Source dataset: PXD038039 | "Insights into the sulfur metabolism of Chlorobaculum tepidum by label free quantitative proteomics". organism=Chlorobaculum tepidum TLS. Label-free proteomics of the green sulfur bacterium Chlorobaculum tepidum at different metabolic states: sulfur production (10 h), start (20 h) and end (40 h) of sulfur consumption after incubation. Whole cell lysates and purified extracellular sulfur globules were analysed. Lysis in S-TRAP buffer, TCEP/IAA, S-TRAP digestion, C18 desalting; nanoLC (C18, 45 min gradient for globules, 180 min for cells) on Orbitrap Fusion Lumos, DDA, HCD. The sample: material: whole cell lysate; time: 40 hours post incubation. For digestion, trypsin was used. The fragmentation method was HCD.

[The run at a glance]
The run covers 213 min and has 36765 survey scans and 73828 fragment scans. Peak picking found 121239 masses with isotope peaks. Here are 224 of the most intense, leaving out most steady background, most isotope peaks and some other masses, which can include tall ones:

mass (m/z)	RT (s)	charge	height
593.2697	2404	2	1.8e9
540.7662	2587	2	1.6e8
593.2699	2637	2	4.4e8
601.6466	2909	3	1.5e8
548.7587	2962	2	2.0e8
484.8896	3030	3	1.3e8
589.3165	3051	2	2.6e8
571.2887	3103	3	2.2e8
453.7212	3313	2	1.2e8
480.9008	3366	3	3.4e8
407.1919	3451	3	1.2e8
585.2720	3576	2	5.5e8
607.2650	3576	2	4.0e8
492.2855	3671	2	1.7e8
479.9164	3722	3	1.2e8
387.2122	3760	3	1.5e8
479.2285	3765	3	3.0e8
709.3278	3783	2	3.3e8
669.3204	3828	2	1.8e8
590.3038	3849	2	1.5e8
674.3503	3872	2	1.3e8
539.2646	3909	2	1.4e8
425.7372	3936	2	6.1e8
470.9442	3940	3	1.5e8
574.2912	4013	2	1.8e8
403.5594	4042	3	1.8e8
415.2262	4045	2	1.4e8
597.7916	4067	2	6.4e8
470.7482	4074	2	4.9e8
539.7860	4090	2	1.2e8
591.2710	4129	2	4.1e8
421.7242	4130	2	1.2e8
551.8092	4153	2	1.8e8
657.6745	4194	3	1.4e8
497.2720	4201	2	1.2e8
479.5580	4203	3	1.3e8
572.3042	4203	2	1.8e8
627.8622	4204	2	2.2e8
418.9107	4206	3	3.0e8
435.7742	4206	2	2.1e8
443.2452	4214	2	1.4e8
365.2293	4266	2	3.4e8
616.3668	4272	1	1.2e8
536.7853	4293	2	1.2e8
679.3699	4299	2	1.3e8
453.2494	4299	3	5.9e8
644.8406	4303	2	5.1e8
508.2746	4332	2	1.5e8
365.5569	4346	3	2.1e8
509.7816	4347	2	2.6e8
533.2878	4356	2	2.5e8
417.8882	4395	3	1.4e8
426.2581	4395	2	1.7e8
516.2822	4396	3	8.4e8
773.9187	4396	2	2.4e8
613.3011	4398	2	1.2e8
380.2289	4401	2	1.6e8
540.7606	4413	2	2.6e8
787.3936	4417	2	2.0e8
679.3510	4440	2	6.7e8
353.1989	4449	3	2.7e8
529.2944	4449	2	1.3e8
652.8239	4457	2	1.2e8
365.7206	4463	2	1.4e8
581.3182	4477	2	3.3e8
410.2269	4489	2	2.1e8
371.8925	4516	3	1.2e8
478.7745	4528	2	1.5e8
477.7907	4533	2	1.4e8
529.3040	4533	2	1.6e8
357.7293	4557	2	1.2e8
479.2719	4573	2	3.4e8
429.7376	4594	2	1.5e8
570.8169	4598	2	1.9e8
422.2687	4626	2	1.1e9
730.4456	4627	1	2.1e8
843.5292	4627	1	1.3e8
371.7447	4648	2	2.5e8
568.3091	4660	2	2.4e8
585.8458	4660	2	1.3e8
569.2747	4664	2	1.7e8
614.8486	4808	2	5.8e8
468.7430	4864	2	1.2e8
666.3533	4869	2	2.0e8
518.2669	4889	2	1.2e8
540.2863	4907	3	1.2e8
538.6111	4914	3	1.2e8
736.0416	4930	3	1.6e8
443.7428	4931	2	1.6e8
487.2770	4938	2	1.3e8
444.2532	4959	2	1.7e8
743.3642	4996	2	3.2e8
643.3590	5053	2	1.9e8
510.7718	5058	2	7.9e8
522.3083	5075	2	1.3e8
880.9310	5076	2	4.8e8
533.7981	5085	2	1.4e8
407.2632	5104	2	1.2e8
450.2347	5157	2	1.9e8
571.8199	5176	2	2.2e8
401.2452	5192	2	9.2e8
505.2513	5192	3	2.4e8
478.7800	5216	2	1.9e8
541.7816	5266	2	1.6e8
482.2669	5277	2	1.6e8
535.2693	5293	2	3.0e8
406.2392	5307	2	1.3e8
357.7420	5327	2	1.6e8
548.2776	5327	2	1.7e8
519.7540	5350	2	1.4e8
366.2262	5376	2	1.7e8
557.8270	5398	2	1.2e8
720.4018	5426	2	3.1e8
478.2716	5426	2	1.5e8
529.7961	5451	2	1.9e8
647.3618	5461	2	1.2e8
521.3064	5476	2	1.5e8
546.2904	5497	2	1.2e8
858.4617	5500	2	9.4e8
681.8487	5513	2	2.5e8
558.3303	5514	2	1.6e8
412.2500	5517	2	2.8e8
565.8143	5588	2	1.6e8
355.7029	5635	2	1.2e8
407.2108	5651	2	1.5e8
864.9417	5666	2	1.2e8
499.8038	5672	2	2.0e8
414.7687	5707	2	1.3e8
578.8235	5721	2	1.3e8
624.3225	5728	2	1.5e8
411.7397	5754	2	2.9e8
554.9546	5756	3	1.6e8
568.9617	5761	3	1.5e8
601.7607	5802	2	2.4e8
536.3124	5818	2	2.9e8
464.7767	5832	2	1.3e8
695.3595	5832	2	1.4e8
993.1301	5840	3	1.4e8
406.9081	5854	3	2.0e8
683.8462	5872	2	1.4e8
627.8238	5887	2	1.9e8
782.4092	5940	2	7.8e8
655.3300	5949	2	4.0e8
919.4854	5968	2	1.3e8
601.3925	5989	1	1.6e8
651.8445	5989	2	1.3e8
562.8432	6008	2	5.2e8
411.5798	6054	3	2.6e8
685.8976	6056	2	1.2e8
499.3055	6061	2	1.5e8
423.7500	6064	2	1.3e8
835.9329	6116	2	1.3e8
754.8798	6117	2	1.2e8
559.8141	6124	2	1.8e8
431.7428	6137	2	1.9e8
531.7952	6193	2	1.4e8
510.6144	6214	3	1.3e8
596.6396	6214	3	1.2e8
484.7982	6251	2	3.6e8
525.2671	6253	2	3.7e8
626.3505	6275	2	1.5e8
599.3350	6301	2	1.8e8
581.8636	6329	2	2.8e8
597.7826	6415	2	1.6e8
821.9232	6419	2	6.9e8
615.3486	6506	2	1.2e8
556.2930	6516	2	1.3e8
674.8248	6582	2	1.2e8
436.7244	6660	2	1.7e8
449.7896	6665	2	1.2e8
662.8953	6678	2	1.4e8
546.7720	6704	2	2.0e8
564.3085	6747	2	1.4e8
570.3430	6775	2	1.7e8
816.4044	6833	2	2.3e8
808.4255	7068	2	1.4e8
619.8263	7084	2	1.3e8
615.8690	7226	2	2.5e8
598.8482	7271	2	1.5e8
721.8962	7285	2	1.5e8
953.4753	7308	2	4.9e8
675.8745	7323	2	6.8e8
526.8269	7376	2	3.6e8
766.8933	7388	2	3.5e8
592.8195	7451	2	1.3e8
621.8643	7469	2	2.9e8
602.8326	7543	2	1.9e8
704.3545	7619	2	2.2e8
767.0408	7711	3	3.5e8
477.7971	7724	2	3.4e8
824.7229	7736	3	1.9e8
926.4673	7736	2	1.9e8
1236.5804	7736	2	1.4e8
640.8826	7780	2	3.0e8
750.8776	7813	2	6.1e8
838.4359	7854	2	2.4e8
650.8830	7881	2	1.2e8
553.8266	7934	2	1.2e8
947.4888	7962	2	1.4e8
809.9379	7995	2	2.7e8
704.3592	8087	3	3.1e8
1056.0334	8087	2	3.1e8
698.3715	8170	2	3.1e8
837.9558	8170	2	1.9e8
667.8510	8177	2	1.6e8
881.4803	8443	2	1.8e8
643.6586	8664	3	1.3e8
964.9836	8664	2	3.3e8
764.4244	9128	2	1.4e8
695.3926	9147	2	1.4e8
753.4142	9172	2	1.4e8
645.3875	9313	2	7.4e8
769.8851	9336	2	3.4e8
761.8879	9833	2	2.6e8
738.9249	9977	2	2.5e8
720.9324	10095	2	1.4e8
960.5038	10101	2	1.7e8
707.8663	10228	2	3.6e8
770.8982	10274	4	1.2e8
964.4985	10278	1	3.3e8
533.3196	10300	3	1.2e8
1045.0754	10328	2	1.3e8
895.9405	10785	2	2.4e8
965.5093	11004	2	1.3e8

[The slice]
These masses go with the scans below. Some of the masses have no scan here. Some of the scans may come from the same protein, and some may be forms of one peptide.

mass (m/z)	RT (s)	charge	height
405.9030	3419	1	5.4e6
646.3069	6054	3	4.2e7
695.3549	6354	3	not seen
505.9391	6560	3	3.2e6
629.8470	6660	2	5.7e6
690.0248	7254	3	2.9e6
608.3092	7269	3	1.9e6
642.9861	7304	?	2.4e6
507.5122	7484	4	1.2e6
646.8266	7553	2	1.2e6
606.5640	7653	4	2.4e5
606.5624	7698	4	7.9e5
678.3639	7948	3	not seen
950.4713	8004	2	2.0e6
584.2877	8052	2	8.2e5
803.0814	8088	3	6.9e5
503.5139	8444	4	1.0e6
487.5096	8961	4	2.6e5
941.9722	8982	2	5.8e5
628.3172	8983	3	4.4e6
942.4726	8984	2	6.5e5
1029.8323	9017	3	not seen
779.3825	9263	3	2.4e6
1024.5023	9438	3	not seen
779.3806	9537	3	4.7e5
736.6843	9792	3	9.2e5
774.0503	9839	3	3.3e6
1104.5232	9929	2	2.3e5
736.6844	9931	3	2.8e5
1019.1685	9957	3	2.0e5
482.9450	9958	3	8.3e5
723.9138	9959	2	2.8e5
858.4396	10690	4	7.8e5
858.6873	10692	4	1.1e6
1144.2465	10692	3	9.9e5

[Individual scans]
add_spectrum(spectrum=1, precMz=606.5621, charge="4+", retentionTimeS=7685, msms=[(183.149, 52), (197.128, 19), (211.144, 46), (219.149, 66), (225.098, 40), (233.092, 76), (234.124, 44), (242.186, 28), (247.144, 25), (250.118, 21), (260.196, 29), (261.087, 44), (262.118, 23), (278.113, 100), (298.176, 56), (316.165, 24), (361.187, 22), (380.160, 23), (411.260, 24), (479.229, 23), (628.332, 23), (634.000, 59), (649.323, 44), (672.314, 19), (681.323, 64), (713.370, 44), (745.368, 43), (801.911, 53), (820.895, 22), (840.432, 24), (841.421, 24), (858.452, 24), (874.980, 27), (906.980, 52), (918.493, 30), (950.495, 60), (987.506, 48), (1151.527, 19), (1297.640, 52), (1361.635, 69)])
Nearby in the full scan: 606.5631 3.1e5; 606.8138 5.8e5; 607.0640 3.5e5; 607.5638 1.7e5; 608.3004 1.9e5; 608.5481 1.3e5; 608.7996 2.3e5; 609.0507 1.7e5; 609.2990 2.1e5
What each peak is: 183.149 PI-CO internal; 211.144 PI internal; 219.149 FV-CO internal; 234.124 NF-CO internal; 242.186 y2-H2O+; 247.144 FV internal; 250.118 a2+; 260.196 y2+; 261.087 b2-NH3+; 262.118 NF internal; 278.113 b2+; 298.176 SPI internal; 361.187 NFV internal; 411.260 SPII internal; 634.000 y16+++; 649.323 y11-CH4SO++; 672.314 y11-H2O++; 681.323 y11++; 713.370 y12-CH4SO++; 745.368 y12++; 801.911 y13++; 858.452 y14++; 874.980 y15-CH4SO++; 906.980 y15++; 918.493 y16-CH4SO++; 950.495 y16++; 1297.640 y11-CH4SO+; 1361.635 y11+
Candidate peptides: {"YNFVSPIIKPDNM[+15.9949]EREDVLK": "strong"}
Protein: Magnesium-protoporphyrin IX monomethyl ester oxidative cyclase, 66 kDa subunit (bchE, H2VFK1)

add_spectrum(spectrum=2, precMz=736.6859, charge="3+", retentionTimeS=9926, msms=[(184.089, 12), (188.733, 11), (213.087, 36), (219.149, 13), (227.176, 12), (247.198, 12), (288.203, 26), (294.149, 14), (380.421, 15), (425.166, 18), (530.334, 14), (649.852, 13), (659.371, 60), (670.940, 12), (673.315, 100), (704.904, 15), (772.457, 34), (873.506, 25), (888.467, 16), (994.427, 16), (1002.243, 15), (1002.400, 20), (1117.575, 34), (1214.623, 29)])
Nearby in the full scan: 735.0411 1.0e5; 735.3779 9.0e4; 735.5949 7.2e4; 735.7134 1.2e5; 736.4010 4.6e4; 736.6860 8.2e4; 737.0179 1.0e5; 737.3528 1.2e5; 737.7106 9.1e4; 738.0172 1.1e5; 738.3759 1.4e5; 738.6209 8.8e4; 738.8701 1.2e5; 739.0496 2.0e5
What each peak is: 213.087 PD internal; 219.149 a2+; 227.176 II internal; 288.203 y2+; 530.334 y4+; 659.371 y5+; 772.457 y6+; 873.506 y7+; 994.427 b9+; 1117.575 y9+; 1214.623 y10+
Candidate peptides: {"FVDAM[+15.9949]ADDLPDETIEEIIR": "strong"}
Protein: Magnesium-protoporphyrin IX monomethyl ester oxidative cyclase, 66 kDa subunit (bchE, H2VFK1)

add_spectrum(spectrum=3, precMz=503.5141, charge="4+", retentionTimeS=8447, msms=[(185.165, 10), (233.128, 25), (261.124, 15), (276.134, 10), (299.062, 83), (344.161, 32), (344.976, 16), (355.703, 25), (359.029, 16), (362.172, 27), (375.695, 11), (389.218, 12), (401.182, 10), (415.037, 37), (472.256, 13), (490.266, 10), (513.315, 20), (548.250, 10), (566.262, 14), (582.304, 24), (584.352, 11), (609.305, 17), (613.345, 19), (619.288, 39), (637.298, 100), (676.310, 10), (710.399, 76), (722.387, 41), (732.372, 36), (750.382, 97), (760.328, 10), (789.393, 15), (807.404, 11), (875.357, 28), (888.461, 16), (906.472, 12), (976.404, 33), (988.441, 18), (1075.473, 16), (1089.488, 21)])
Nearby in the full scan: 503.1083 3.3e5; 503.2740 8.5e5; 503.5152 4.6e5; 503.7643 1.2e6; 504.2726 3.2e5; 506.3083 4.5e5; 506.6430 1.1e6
What each peak is: 355.703 y5++; 582.304 y9-NH3++; 613.345 y4+; 710.399 y5+; 1075.473 b9+
Candidate peptides: {"VTDIMRDEDLLPFYRK": "weak"}
Protein: Magnesium-protoporphyrin IX monomethyl ester oxidative cyclase, 66 kDa subunit (bchE, H2VFK1), if the peptide is right

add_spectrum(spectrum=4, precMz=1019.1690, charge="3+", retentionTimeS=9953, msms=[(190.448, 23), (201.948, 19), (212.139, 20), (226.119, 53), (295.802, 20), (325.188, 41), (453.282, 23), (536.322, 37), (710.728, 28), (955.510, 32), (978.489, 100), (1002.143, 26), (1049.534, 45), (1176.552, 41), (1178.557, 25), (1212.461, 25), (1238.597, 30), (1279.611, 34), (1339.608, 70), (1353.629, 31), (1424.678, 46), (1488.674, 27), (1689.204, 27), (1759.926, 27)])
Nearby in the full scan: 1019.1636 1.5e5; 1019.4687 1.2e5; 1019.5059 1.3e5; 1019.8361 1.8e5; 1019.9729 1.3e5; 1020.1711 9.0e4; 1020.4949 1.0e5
What each peak is: 226.119 PQ internal; 325.188 PQV internal; 536.322 y4+; 978.489 y8+; 1049.534 y9+; 1176.552 b11+; 1178.557 y10+; 1279.611 y11+; 1339.608 b12+
Candidate peptides: {"TIMGGIHSTFMYPQVLTEAPETDYVVR": "strong"}
Protein: Magnesium-protoporphyrin IX monomethyl ester oxidative cyclase, 66 kDa subunit (bchE, H2VFK1)

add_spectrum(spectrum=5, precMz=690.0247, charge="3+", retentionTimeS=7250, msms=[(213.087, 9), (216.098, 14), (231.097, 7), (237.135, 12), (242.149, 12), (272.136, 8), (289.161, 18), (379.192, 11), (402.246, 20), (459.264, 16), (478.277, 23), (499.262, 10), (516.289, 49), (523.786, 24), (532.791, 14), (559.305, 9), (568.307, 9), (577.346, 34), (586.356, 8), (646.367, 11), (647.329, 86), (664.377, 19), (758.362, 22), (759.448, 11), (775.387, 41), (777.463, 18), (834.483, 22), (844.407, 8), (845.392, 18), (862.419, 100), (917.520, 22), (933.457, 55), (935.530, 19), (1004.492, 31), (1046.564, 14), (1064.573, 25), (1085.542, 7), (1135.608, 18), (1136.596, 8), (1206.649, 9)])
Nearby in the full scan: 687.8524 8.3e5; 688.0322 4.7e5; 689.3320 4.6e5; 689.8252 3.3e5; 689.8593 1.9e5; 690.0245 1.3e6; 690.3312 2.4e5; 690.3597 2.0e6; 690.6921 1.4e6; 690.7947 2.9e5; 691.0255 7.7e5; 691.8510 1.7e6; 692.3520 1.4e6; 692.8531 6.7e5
What each peak is: 213.087 TE-H2O internal; 216.098 SQ internal; 231.097 TE internal; 237.135 VH internal; 242.149 b3+; 272.136 y2-NH3+; 289.161 y2+; 402.246 y3+; 459.264 b10-H2O++; 478.277 b5+; 499.262 y4-NH3+; 516.289 y4+; 523.786 b11-H2O++; 532.791 b11++; 559.305 b12-H2O++; 568.307 b12++; 577.346 b6+; 646.367 b7-H2O+; 647.329 y5+; 664.377 b7+; 758.362 y6-NH3+; 759.448 b8-H2O+; 775.387 y6+; 777.463 b8+; 834.483 b9+; 844.407 y7-H2O+; 845.392 y7-NH3+; 862.419 y7+; 917.520 b10-H2O+; 933.457 y8+; 935.530 b10+; 1004.492 y9+; 1046.564 b11-H2O+; 1064.573 b11+; 1135.608 b12+; 1206.649 b13+
Candidate peptides: {"AGLVHVSLGTEAASQMNLNR": "very strong"}
Protein: Magnesium-protoporphyrin IX monomethyl ester oxidative cyclase, 66 kDa subunit (bchE, H2VFK1)

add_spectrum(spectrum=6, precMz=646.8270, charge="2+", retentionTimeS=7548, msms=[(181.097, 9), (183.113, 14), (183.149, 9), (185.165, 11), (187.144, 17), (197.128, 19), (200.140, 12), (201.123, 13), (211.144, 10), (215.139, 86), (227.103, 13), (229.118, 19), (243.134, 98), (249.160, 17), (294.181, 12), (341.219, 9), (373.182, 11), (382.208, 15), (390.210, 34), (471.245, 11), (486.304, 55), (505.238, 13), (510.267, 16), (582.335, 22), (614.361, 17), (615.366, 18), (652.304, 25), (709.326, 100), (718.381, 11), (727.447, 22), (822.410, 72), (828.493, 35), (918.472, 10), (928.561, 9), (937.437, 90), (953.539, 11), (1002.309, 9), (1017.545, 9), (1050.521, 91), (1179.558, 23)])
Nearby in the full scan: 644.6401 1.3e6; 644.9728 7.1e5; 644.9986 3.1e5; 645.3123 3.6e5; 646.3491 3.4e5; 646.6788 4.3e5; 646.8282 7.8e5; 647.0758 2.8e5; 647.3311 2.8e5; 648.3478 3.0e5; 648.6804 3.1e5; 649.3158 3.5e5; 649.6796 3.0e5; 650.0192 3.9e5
What each peak is: 201.123 ID-CO internal; 215.139 a2+; 229.118 ID internal; 243.134 b2+; 373.182 y3-NH3+; 390.210 y3+; 471.245 b4+; 505.238 y4+; 652.304 y5+; 709.326 y6+; 822.410 y7+; 937.437 y8+; 1050.521 y9+; 1179.558 y10+
Candidate peptides: {"IEIDLGFDQSR": "very strong"}
Protein: Magnesium-protoporphyrin IX monomethyl ester oxidative cyclase, 66 kDa subunit (bchE, H2VFK1)

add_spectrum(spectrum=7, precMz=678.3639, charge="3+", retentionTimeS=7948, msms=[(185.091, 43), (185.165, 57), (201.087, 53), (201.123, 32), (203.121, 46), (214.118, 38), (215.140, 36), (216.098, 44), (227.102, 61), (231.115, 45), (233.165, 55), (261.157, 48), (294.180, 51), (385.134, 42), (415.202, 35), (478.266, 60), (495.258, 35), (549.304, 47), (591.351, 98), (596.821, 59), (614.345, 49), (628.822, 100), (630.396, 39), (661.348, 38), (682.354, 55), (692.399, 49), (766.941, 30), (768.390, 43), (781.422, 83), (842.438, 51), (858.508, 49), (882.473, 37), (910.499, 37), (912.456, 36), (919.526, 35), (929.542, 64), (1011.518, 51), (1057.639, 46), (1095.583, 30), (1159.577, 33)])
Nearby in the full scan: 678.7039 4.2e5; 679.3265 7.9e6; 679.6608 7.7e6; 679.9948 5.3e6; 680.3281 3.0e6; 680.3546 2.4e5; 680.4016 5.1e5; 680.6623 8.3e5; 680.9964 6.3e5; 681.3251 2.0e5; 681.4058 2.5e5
What each peak is: 294.180 y2+; 591.351 y5+; 682.354 b6+; 692.399 y6+; 781.422 b7+; 912.456 b8+; 919.526 y8+
Candidate peptides: {"KNQPDVVMTTNITPSIFK": "strong"}
Protein: Magnesium-protoporphyrin IX monomethyl ester oxidative cyclase, 66 kDa subunit (bchE, H2VFK1)

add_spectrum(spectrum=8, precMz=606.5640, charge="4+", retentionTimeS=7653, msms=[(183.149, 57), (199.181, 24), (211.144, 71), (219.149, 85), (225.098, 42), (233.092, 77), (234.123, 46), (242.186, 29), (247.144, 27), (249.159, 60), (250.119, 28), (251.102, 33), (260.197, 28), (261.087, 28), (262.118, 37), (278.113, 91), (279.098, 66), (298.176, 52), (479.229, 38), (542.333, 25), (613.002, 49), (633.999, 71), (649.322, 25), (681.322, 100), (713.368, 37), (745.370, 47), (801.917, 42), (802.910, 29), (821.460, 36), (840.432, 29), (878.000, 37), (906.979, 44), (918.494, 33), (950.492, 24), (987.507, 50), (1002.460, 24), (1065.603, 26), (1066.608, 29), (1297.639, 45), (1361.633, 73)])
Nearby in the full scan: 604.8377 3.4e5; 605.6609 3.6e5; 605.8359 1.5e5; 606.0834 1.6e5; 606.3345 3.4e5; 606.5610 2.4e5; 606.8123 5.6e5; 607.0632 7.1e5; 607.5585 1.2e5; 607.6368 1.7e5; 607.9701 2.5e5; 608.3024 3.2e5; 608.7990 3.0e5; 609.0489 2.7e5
The same precursor as scan 1. The peaks in common include that scan's y2+, y11+, y11++, y12++, y13++, y15++, y16++ and y16+++.
What each peak is: 242.186 y2-H2O+; 250.119 a2+; 260.197 y2+; 261.087 b2-NH3+; 278.113 b2+; 298.176 SPI internal; 633.999 y16+++; 649.322 y11-CH4SO++; 681.322 y11++; 713.368 y12-CH4SO++; 745.370 y12++; 801.917 y13++; 906.979 y15++; 918.494 y16-CH4SO++; 950.492 y16++; 1297.639 y11-CH4SO+; 1361.633 y11+
Candidate peptides: {"YNFVSPIIKPDNM[+15.9949]EREDVLK": "strong"}
Protein: Magnesium-protoporphyrin IX monomethyl ester oxidative cyclase, 66 kDa subunit (bchE, H2VFK1)

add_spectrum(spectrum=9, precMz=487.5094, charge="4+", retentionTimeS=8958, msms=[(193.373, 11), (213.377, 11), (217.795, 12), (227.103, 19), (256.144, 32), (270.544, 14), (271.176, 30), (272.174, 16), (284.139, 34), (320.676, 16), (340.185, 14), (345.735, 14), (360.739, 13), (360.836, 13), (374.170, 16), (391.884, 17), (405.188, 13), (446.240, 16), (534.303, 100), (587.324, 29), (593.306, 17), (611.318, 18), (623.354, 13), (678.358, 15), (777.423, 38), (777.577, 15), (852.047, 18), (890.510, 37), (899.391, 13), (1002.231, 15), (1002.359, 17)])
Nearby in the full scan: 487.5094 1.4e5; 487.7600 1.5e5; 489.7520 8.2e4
What each peak is: 256.144 PW-CO internal; 284.139 PW internal; 391.884 y9+++; 446.240 y10+++; 534.303 y4+; 587.324 y9++; 593.306 b5-H2O+; 611.318 b5+; 777.423 y6+; 890.510 y7+
Candidate peptides: {"KTFFSYPWIKDPYVR": "strong"}
Protein: Magnesium-protoporphyrin IX monomethyl ester oxidative cyclase, 66 kDa subunit (bchE, H2VFK1)

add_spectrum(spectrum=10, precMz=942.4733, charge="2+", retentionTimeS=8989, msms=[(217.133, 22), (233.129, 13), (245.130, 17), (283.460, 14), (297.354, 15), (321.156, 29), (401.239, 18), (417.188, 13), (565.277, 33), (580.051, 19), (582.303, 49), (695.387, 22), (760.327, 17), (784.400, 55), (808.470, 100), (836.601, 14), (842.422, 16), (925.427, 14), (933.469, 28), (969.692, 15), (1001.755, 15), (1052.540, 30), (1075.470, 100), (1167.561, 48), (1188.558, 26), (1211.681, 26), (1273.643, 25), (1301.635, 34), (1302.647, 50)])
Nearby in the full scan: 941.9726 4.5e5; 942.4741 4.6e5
What each peak is: 245.130 IM internal; 321.156 y2-NH3+; 565.277 y4-NH3+; 582.303 y4+; 695.387 y5+; 784.400 y12++; 808.470 y6+; 1052.540 y8+; 1075.470 b9+; 1167.561 y9+; 1188.558 b10+; 1273.643 a11+; 1301.635 b11+; 1302.647 b11+ 13C
Candidate peptides: {"VTDIMRDEDLLPFYR at M+1": "strong"}
Protein: Magnesium-protoporphyrin IX monomethyl ester oxidative cyclase, 66 kDa subunit (bchE, H2VFK1)

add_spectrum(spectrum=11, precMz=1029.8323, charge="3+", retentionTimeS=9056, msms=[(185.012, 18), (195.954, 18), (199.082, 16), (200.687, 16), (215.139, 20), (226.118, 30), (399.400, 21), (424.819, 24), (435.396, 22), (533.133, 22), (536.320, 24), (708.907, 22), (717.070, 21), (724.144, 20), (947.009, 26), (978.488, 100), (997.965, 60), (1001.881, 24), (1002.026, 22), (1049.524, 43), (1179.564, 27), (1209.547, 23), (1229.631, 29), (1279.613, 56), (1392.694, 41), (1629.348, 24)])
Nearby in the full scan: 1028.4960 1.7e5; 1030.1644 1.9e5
Against scan 4, the neutral mass is about 31.99 Da heavier. Shared peaks include that scan's y4+, y8+, y9+ and y11+.
What each peak is: 215.139 b2+; 536.320 y4+; 978.488 y8+; 1049.524 y9+; 1279.613 y11+; 1392.694 y12+
Candidate peptides: {"TIM[+15.9949]GGIHSTFM[+15.9949]YPQVLTEAPETDYVVR": "weak"}
Protein: Magnesium-protoporphyrin IX monomethyl ester oxidative cyclase, 66 kDa subunit (bchE, H2VFK1), if the peptide is right

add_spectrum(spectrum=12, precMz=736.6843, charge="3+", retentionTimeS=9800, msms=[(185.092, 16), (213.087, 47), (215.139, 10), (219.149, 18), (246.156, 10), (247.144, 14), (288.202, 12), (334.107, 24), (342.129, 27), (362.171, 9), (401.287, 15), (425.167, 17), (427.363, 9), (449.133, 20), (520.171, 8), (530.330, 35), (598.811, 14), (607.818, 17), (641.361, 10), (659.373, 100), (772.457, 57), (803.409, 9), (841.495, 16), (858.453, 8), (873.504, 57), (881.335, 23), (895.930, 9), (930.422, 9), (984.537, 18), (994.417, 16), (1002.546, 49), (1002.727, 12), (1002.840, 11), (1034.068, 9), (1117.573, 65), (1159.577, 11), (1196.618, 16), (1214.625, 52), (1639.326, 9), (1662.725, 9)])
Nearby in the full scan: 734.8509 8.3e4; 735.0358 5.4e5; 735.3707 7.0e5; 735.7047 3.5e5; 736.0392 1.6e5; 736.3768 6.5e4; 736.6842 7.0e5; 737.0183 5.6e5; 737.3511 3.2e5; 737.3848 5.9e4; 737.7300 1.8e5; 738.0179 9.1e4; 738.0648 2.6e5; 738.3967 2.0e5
Same precursor as scan 2, but 2 min earlier. Recurring here: scan 2's b9+, y2+, y4+, y5+, y6+, y7+, y9+ and y10+.
What each peak is: 185.092 PD-CO internal; 213.087 PD internal; 215.139 TI internal; 219.149 a2+; 247.144 b2+; 288.202 y2+; 334.107 DAM[+15.9949] internal; 342.129 PDE internal; 362.171 b3+; 401.287 y3+; 449.133 M[+15.9949]ADD internal; 530.330 y4+; 598.811 y10-H2O++; 607.818 y10++; 641.361 y5-H2O+; 659.373 y5+; 772.457 y6+; 873.504 y7+; 881.335 b8+; 930.422 b9-CH4SO+; 984.537 y8-H2O+; 994.417 b9+; 1002.546 y8+; 1117.573 y9+; 1196.618 y10-H2O+; 1214.625 y10+
Candidate peptides: {"FVDAM[+15.9949]ADDLPDETIEEIIR": "very strong"}
Protein: Magnesium-protoporphyrin IX monomethyl ester oxidative cyclase, 66 kDa subunit (bchE, H2VFK1)

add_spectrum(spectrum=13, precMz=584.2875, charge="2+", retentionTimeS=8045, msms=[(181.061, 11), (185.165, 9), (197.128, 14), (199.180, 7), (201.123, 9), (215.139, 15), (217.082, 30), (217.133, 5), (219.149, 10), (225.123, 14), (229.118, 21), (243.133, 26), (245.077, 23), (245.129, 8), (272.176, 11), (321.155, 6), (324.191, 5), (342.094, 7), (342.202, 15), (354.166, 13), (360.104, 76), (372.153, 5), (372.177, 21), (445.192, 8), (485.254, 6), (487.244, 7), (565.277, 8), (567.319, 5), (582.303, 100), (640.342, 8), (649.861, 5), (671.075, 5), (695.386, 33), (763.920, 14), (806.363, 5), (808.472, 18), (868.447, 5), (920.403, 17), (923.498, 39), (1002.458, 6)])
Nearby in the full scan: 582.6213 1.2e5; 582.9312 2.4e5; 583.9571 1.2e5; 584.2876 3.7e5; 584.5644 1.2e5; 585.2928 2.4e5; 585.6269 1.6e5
What each peak is: 201.123 DL-CO internal; 217.082 a2+; 217.133 PF-CO internal; 229.118 DL internal; 245.077 b2+; 245.129 PF internal; 321.155 y2-NH3+; 342.094 b3-H2O+; 342.202 DLL internal; 360.104 b3+; 485.254 y3+; 565.277 y4-NH3+; 582.303 y4+; 695.386 y5+; 808.472 y6+; 923.498 y7+
Candidate peptides: {"DEDLLPFYR": "very strong"}
Protein: Magnesium-protoporphyrin IX monomethyl ester oxidative cyclase, 66 kDa subunit (bchE, H2VFK1)

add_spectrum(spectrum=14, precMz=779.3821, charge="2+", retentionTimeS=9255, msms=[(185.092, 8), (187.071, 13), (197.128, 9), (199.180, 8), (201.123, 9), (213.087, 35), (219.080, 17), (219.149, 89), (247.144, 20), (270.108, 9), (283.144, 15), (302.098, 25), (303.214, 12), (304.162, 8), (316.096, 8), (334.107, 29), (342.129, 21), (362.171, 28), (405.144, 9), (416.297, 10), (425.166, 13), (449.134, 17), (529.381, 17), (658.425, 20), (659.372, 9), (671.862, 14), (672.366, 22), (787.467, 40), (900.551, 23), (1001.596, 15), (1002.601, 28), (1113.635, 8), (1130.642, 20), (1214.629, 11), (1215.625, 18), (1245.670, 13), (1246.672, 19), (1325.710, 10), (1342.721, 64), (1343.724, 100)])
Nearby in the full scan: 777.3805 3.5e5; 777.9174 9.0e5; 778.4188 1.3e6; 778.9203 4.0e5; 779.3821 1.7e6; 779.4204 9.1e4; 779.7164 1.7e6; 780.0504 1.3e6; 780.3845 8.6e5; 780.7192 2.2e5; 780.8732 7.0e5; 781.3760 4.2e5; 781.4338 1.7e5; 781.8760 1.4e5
What each peak is: 659.372 y5+; 1214.629 y10+
Candidate peptides: {"DDLPDETIEEIIR": "weak"}
Protein: Magnesium-protoporphyrin IX monomethyl ester oxidative cyclase, 66 kDa subunit (bchE, H2VFK1), if the peptide is right

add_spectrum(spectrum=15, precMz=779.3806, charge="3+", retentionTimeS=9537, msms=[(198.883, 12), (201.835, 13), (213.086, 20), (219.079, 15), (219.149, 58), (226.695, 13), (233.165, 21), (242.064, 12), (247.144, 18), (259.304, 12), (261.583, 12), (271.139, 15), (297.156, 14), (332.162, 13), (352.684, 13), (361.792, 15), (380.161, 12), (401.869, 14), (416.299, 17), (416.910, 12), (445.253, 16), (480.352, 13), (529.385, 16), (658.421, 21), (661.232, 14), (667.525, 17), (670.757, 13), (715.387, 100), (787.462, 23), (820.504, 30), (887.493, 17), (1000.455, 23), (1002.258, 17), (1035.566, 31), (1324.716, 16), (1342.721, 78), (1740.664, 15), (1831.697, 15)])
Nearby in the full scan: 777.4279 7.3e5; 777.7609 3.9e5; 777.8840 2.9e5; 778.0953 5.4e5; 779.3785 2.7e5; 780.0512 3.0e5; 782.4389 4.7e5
Compared with scan 2, the neutral mass is about 128.08 Da heavier. Moved by the same mass: that scan's y4+ to 658.421 (y5+ here), y5+ to 787.462 (y6+ here), y10+ to 1342.721 (y11+ here).
What each peak is: 219.149 a2+; 247.144 b2+; 416.299 y3+; 529.385 y4+; 658.421 y5+; 787.462 y6+; 1324.716 y11-H2O+; 1342.721 y11+
Candidate peptides: {"FVDAM[+15.9949]ADDLPDETIEEIIRK": "strong"}
Protein: Magnesium-protoporphyrin IX monomethyl ester oxidative cyclase, 66 kDa subunit (bchE, H2VFK1)

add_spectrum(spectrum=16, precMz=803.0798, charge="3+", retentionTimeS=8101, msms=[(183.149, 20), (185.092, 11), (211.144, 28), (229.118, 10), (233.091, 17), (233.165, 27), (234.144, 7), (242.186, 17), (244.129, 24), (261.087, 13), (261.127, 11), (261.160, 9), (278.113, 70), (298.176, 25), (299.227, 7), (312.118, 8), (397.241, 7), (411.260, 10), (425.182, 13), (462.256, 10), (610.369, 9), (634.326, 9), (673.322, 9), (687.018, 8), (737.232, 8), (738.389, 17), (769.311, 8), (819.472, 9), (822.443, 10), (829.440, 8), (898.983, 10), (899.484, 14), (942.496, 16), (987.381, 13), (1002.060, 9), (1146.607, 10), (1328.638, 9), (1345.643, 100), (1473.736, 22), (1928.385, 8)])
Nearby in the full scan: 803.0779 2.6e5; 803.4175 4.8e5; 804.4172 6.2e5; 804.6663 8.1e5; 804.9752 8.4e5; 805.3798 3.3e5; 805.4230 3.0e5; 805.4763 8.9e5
Compared with scan 1, this peptide measures about 16.00 Da lighter. Shared peaks include that scan's b2+. Moved by the same mass, divided by the ion's charge: scan 1's y11+ to 1345.643, y11++ to 673.322, y15++ to 898.983, y16++ to 942.496.
What each peak is: 183.149 PI-CO internal; 185.092 SP internal; 211.144 PI internal; 242.186 y2-H2O+; 261.087 b2-NH3+; 278.113 b2+; 298.176 SPI internal; 397.241 VSPI internal; 411.260 SPII internal; 425.182 b3+; 673.322 y11++; 898.983 y15++; 899.484 y15++ 13C; 942.496 y16++; 1345.643 y11+; 1473.736 y12+
Candidate peptides: {"YNFVSPIIKPDNMEREDVLK": "strong"}
Protein: Magnesium-protoporphyrin IX monomethyl ester oxidative cyclase, 66 kDa subunit (bchE, H2VFK1)

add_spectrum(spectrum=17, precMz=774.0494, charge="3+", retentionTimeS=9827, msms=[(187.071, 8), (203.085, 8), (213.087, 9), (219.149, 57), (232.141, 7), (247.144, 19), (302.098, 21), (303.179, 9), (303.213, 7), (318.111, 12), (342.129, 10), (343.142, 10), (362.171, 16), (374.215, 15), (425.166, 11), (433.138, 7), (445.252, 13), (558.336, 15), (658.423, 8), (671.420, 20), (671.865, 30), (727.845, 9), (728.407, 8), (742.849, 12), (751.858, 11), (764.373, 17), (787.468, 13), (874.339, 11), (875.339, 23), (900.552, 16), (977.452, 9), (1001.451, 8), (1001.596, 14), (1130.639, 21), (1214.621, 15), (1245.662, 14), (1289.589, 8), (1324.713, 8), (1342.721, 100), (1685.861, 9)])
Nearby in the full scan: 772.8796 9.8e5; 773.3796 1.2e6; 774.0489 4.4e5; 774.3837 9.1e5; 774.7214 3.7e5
Relative to scan 15, this peptide measures about 15.99 Da lighter. The peaks in common include that scan's b2+, y5+, y6+ and y11+.
What each peak is: 187.071 DA internal; 203.085 AM internal; 213.087 PD internal; 219.149 a2+; 247.144 b2+; 302.098 ADD internal; 303.213 y2+; 318.111 DAM internal; 342.129 PDE internal; 362.171 b3+; 433.138 MADD internal; 658.423 y5+; 671.865 y11++; 728.407 y12++; 787.468 y6+; 900.552 y7+; 1001.596 y8+; 1130.639 y9+; 1245.662 y10+; 1324.713 y11-H2O+; 1342.721 y11+; 1685.861 y14+
Candidate peptides: {"FVDAMADDLPDETIEEIIRK": "very strong"}
Protein: Magnesium-protoporphyrin IX monomethyl ester oxidative cyclase, 66 kDa subunit (bchE, H2VFK1)

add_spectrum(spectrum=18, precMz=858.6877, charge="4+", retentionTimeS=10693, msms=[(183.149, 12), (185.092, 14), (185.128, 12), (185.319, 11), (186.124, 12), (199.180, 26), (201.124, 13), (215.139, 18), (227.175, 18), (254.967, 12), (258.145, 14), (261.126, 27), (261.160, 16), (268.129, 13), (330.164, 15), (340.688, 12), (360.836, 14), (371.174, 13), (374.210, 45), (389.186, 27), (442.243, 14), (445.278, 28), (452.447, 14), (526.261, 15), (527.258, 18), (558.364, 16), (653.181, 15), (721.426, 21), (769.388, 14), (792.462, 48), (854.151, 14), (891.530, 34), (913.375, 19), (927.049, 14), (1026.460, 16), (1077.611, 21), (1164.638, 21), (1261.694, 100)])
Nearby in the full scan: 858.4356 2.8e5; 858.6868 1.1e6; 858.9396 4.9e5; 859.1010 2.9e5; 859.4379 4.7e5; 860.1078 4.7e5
What each peak is: 185.092 PS internal; 185.128 IA internal; 199.180 a2+; 227.175 b2+; 261.126 LM[+15.9949] internal; 371.174 PSW internal; 374.210 b3+; 389.186 M[+15.9949]IQ internal; 445.278 y5+; 558.364 y6+; 721.426 y7+; 792.462 y8+; 891.530 y9+; 1077.611 y10+; 1164.638 y11+; 1261.694 y12+
Candidate peptides: {"ILM[+15.9949]IQPNYHSGGAEIAGNWTPSWVAYIGGALK at M+1": "strong"}
Protein: Magnesium-protoporphyrin IX monomethyl ester oxidative cyclase, 66 kDa subunit (bchE, H2VFK1)

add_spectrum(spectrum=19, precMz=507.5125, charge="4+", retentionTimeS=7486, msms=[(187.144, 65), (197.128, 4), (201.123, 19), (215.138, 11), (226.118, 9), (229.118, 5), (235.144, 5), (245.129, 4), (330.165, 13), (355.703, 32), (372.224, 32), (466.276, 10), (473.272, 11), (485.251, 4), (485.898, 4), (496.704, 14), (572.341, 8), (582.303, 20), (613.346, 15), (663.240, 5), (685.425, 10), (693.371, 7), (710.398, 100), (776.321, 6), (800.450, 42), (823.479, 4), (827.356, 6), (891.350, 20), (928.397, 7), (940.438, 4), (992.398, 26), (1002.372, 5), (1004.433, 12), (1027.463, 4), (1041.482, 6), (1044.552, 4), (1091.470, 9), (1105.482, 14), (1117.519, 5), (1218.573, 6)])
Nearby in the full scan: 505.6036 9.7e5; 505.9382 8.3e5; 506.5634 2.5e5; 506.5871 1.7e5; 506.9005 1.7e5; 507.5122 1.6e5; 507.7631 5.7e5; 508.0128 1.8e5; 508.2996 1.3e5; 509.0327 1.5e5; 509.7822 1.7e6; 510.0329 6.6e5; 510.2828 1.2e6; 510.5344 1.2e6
What each peak is: 201.123 b2+; 330.165 TDI internal; 355.703 y5++; 466.276 y3+; 582.303 y9-NH3++; 613.346 y4+; 693.371 y5-NH3+; 710.398 y5+; 823.479 y6+; 1027.463 b9-CH4SO+; 1091.470 b9+
Candidate peptides: {"VTDIM[+15.9949]RDEDLLPFYRK": "strong"}
Protein: Magnesium-protoporphyrin IX monomethyl ester oxidative cyclase, 66 kDa subunit (bchE, H2VFK1)

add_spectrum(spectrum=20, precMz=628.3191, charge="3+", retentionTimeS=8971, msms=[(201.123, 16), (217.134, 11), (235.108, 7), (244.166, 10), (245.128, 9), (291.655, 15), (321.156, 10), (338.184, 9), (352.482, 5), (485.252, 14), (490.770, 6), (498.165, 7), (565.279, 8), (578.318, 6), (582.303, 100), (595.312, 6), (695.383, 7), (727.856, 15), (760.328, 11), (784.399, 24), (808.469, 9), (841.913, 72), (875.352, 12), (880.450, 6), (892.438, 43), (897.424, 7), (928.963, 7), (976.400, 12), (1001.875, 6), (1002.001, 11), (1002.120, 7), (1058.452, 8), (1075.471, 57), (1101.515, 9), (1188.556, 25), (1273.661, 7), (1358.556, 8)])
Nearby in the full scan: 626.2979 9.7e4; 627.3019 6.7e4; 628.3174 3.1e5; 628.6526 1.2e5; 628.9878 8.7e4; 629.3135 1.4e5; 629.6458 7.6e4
Compared with scan 13, this peptide measures about 715.38 Da heavier. Shared peaks include scan 13's y3+, y4+, y5+ and y6+. Moved by the same mass: scan 13's b3+ to 1075.471 (b9+ here).
What each peak is: 201.123 b2+; 217.134 PF-CO internal; 245.128 PF internal; 291.655 y4++; 321.156 y2-NH3+; 338.184 y2+; 485.252 y3+; 565.279 y4-NH3+; 582.303 y4+; 695.383 y5+; 727.856 y11++; 784.399 y12++; 808.469 y6+; 841.913 y13++; 892.438 y14++; 1058.452 b9-NH3+; 1075.471 b9+; 1188.556 b10+
Candidate peptides: {"VTDIMRDEDLLPFYR": "very strong"}
Protein: Magnesium-protoporphyrin IX monomethyl ester oxidative cyclase, 66 kDa subunit (bchE, H2VFK1)

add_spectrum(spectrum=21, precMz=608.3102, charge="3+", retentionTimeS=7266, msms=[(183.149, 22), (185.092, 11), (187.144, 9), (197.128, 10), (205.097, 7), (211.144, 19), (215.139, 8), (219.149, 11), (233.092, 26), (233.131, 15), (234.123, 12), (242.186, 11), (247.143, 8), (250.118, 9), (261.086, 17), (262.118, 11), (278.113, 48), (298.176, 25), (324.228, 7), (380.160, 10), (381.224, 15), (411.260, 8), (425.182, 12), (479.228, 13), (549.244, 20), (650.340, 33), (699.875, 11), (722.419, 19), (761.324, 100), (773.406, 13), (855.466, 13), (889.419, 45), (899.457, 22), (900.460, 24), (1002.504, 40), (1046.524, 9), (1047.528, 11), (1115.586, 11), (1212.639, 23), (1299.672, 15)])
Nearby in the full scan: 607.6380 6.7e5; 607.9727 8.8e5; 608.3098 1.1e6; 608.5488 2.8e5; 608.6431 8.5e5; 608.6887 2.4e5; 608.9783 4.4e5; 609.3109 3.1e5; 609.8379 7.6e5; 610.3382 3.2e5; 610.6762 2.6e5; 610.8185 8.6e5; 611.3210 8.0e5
Against scan 16, this peptide measures about 584.31 Da lighter. Recurring here: that scan's b2+ and b3+. Shifted by that mass, divided by the ion's charge: scan 16's y11+ to 761.324 (y6+ here), y12+ to 889.419 (y7+ here), y16++ to 650.340 (y11++ here).
What each peak is: 183.149 PI-CO internal; 185.092 SP internal; 211.144 PI internal; 219.149 FV-CO internal; 234.123 NF-CO internal; 242.186 IK internal; 247.143 FV internal; 250.118 a2+; 261.086 b2-NH3+; 262.118 NF internal; 278.113 b2+; 298.176 SPI internal; 324.228 PII internal; 411.260 SPII internal; 425.182 b3+; 549.244 y4+; 650.340 y11++; 699.875 y12++; 761.324 y6+; 773.406 y13++; 889.419 y7+; 1002.504 y8+; 1115.586 y9+; 1212.639 y10+; 1299.672 y11+
Candidate peptides: {"YNFVSPIIKPDNMER": "very strong"}
Protein: Magnesium-protoporphyrin IX monomethyl ester oxidative cyclase, 66 kDa subunit (bchE, H2VFK1)

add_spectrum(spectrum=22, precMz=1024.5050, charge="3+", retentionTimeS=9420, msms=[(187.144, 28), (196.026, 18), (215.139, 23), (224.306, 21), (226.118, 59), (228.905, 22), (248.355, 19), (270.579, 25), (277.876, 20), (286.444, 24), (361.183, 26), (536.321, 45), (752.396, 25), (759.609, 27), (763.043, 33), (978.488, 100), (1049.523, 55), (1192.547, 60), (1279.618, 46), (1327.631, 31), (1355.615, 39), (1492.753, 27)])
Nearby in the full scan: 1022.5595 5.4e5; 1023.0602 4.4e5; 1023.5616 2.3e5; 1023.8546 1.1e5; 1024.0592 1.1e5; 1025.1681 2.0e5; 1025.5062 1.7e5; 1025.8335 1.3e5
Relative to scan 4, this peptide measures about 16.01 Da heavier. Shared peaks include scan 4's y4+, y8+, y9+ and y11+. Shifted by that mass: that scan's b11+ to 1192.547, b12+ to 1355.615.
What each peak is: 187.144 a2+; 215.139 b2+; 226.118 PQ internal; 536.321 y4+; 752.396 y6+; 978.488 y8+; 1049.523 y9+; 1192.547 b11+; 1279.618 y11+; 1355.615 b12+
Candidate peptides: {"TIM[+15.9949]GGIHSTFMYPQVLTEAPETDYVVR": "weak", "TIMGGIHSTFM[+15.9949]YPQVLTEAPETDYVVR": "weak"}
Protein: Magnesium-protoporphyrin IX monomethyl ester oxidative cyclase, 66 kDa subunit (bchE, H2VFK1)

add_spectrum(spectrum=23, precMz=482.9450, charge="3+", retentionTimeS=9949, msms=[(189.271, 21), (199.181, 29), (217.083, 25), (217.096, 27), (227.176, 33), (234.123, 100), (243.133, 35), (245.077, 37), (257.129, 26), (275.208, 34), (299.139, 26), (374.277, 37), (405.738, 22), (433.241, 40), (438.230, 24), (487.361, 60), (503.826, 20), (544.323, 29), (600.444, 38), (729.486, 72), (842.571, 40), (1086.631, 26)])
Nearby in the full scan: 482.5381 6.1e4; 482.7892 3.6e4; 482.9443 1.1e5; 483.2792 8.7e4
What each peak is: 199.181 IL-CO internal; 217.083 DE-CO internal; 227.176 IL internal; 234.123 a2+; 243.133 EI internal; 245.077 DE internal; 275.208 y2+; 374.277 y3+; 487.361 y4+; 600.444 y5+; 729.486 y6+; 842.571 y7+; 1086.631 y9+
Candidate peptides: {"NFVDEIEILVKK": "very strong"}
Protein: Magnesium-protoporphyrin IX monomethyl ester oxidative cyclase, 66 kDa subunit (bchE, H2VFK1)

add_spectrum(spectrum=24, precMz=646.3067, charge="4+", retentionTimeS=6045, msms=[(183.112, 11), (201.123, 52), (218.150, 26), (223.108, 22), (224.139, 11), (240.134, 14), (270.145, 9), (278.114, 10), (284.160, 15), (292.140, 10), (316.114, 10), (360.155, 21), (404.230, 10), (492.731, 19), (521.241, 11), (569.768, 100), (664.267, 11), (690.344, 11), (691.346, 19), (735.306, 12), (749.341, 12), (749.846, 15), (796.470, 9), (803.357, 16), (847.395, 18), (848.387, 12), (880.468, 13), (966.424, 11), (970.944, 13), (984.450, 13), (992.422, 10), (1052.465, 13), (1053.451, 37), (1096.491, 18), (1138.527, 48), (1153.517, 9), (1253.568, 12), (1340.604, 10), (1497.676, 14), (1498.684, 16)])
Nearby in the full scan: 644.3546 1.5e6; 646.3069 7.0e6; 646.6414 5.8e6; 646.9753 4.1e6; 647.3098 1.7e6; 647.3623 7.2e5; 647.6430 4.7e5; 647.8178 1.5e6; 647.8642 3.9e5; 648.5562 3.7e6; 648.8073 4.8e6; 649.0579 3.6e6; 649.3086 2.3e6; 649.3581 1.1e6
What each peak is: no assignments
Candidate peptides: unassigned

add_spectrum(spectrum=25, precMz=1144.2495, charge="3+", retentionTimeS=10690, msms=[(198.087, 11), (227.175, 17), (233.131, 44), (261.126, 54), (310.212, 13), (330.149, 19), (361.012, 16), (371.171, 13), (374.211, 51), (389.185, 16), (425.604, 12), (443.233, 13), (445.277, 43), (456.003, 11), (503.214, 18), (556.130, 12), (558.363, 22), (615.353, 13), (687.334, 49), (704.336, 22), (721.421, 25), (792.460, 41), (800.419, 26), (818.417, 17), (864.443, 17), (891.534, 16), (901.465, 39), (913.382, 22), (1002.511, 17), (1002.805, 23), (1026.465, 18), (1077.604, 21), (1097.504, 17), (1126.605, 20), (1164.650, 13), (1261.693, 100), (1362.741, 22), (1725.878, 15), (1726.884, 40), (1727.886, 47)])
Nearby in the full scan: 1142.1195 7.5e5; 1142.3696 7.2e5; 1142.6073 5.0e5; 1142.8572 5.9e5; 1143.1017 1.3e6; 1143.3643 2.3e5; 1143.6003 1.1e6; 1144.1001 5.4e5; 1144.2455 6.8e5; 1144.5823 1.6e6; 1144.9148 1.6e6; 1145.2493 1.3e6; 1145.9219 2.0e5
What each peak is: 227.175 b2+; 310.212 b3-CH4SO+; 371.171 PSW internal; 374.211 b3+; 389.185 M[+15.9949]IQ internal; 445.277 y5+; 558.363 y6+; 615.353 b5+; 704.336 PSWVAY internal; 721.421 y7+; 792.460 y8+; 891.534 y9+; 1077.604 y10+; 1164.650 y11+; 1261.693 y12+; 1362.741 y13+
Candidate peptides: {"ILM[+15.9949]IQPNYHSGGAEIAGNWTPSWVAYIGGALK": "strong"}
Protein: Magnesium-protoporphyrin IX monomethyl ester oxidative cyclase, 66 kDa subunit (bchE, H2VFK1)

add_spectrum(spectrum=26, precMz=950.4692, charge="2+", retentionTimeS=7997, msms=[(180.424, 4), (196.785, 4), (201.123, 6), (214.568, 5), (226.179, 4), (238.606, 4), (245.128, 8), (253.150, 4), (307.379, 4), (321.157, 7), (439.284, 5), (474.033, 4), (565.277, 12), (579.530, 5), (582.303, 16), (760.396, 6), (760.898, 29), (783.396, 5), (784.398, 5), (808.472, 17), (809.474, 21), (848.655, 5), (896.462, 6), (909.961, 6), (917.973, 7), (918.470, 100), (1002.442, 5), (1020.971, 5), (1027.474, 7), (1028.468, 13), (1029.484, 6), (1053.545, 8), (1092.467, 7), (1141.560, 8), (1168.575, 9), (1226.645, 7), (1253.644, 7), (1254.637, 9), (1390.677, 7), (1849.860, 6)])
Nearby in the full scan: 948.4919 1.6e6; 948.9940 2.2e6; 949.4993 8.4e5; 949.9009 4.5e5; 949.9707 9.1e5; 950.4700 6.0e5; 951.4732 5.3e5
What each peak is: 201.123 b2+; 321.157 y2-NH3+; 565.277 y4-NH3+; 582.303 y4+; 783.396 y12-H2O++; 808.472 y6+; 809.474 y6+ 13C; 917.973 parent-CH4SO++; 918.470 parent-CH4SO++ 13C; 1027.474 b9-CH4SO+; 1028.468 b9-CH4SO+ 13C; 1253.644 b11-CH4SO+; 1254.637 b11-CH4SO+ 13C
Candidate peptides: {"VTDIM[+15.9949]RDEDLLPFYR at M+1": "weak"}
Protein: Magnesium-protoporphyrin IX monomethyl ester oxidative cyclase, 66 kDa subunit (bchE, H2VFK1), if the peptide is right

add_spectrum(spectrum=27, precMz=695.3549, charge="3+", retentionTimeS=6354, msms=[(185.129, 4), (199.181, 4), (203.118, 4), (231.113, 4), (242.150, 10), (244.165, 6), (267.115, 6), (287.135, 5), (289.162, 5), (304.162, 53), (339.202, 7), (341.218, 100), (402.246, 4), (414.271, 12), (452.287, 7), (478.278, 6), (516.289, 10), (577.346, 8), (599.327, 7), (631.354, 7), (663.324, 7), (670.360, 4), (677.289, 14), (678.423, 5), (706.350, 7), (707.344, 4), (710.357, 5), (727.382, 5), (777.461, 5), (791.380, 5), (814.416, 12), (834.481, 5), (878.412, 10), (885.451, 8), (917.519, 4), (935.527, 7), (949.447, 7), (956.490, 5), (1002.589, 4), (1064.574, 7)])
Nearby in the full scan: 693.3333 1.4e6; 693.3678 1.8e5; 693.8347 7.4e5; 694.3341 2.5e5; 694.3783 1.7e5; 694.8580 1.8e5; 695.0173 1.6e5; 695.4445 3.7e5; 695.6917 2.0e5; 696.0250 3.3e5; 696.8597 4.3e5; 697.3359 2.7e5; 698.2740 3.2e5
Compared with scan 5, this peptide measures about 15.99 Da heavier. Recurring here: that scan's b6+, b8+, b9+, b10+, b11+, y2+, y3+ and y4+. Moved by the same mass: that scan's y5+ to 663.324, y6+ to 791.380, y7+ to 878.412, y8+ to 949.447.
What each peak is: 242.150 b3+; 287.135 ASQ internal; 289.162 y2+; 341.218 b4+; 402.246 y3+; 478.278 b5+; 516.289 y4+; 577.346 b6+; 599.327 y5-CH4SO+; 663.324 y5+; 727.382 y6-CH4SO+; 777.461 b8+; 791.380 y6+; 814.416 y7-CH4SO+; 834.481 b9+; 878.412 y7+; 885.451 y8-CH4SO+; 917.519 b10-H2O+; 935.527 b10+; 949.447 y8+; 956.490 y9-CH4SO+; 1064.574 b11+
Candidate peptides: {"AGLVHVSLGTEAASQM[+15.9949]NLNR": "very strong"}
Protein: Magnesium-protoporphyrin IX monomethyl ester oxidative cyclase, 66 kDa subunit (bchE, H2VFK1)

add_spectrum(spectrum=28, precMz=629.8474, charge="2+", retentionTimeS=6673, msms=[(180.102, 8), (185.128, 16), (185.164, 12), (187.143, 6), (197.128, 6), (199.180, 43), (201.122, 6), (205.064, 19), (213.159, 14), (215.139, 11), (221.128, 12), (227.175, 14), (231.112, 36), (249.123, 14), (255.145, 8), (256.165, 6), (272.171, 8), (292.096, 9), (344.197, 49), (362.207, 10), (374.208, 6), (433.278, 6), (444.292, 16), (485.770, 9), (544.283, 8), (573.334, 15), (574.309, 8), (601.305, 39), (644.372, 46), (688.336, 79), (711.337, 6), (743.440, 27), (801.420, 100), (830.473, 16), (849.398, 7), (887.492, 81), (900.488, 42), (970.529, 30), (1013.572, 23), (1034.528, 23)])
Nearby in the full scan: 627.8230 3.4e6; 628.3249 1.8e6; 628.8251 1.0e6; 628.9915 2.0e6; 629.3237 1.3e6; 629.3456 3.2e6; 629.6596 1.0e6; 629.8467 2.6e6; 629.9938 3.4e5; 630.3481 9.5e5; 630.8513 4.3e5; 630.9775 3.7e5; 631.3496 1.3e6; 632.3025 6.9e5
What each peak is: no assignments
Candidate peptides: unknown

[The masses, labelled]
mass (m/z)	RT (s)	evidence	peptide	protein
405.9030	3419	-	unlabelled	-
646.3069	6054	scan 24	unlabelled	-
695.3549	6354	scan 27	AGLVHVSLGTEAASQM[+15.9949]NLNR	bchE
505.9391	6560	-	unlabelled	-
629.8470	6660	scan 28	unlabelled	-
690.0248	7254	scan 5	AGLVHVSLGTEAASQMNLNR	bchE
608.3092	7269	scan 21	YNFVSPIIKPDNMER	bchE
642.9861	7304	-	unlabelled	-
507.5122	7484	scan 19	VTDIM[+15.9949]RDEDLLPFYRK	bchE
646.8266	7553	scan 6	IEIDLGFDQSR	bchE
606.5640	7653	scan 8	YNFVSPIIKPDNM[+15.9949]EREDVLK	bchE
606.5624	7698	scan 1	YNFVSPIIKPDNM[+15.9949]EREDVLK	bchE
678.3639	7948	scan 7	KNQPDVVMTTNITPSIFK	bchE
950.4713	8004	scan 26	VTDIM[+15.9949]RDEDLLPFYR at M+1 (uncertain)	bchE, if the peptide is right
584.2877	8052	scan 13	DEDLLPFYR	bchE
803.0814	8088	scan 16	YNFVSPIIKPDNMEREDVLK	bchE
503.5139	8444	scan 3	VTDIMRDEDLLPFYRK (uncertain)	bchE, if the peptide is right
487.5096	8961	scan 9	KTFFSYPWIKDPYVR	bchE
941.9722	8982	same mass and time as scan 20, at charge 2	VTDIMRDEDLLPFYR	bchE
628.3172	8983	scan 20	VTDIMRDEDLLPFYR	bchE
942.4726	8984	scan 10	VTDIMRDEDLLPFYR at M+1	bchE
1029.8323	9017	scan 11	TIM[+15.9949]GGIHSTFM[+15.9949]YPQVLTEAPETDYVVR (uncertain)	bchE, if the peptide is right
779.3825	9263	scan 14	DDLPDETIEEIIR (uncertain)	bchE, if the peptide is right
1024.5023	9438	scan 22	TIM[+15.9949]GGIHSTFMYPQVLTEAPETDYVVR (site uncertain)	bchE
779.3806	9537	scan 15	FVDAM[+15.9949]ADDLPDETIEEIIRK	bchE
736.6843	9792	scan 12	FVDAM[+15.9949]ADDLPDETIEEIIR	bchE
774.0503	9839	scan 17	FVDAMADDLPDETIEEIIRK	bchE
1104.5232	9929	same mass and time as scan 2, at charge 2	FVDAM[+15.9949]ADDLPDETIEEIIR	bchE
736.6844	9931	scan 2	FVDAM[+15.9949]ADDLPDETIEEIIR	bchE
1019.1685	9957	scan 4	TIMGGIHSTFMYPQVLTEAPETDYVVR	bchE
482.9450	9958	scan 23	NFVDEIEILVKK	bchE
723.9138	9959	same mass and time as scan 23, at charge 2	NFVDEIEILVKK	bchE
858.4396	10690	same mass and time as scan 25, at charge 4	ILM[+15.9949]IQPNYHSGGAEIAGNWTPSWVAYIGGALK	bchE
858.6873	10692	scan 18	ILM[+15.9949]IQPNYHSGGAEIAGNWTPSWVAYIGGALK at M+1	bchE
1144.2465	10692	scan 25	ILM[+15.9949]IQPNYHSGGAEIAGNWTPSWVAYIGGALK	bchE

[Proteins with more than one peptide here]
- Scans 1, 2, 4, 5, 6, 7, 8, 9, 10, 12, 13, 15, 16, 17, 18, 19, 20, 21, 22, 23, 25 and 27: 14 peptides of Magnesium-protoporphyrin IX monomethyl ester oxidative cyclase, 66 kDa subunit (bchE, H2VFK1). These scans cover residues 3-34, 43-79, 96-122, 228-239, 281-316, 400-419, 432-446 and 478-488 of its 546 residues. Scans 3, 11, 14 and 26 may belong here too.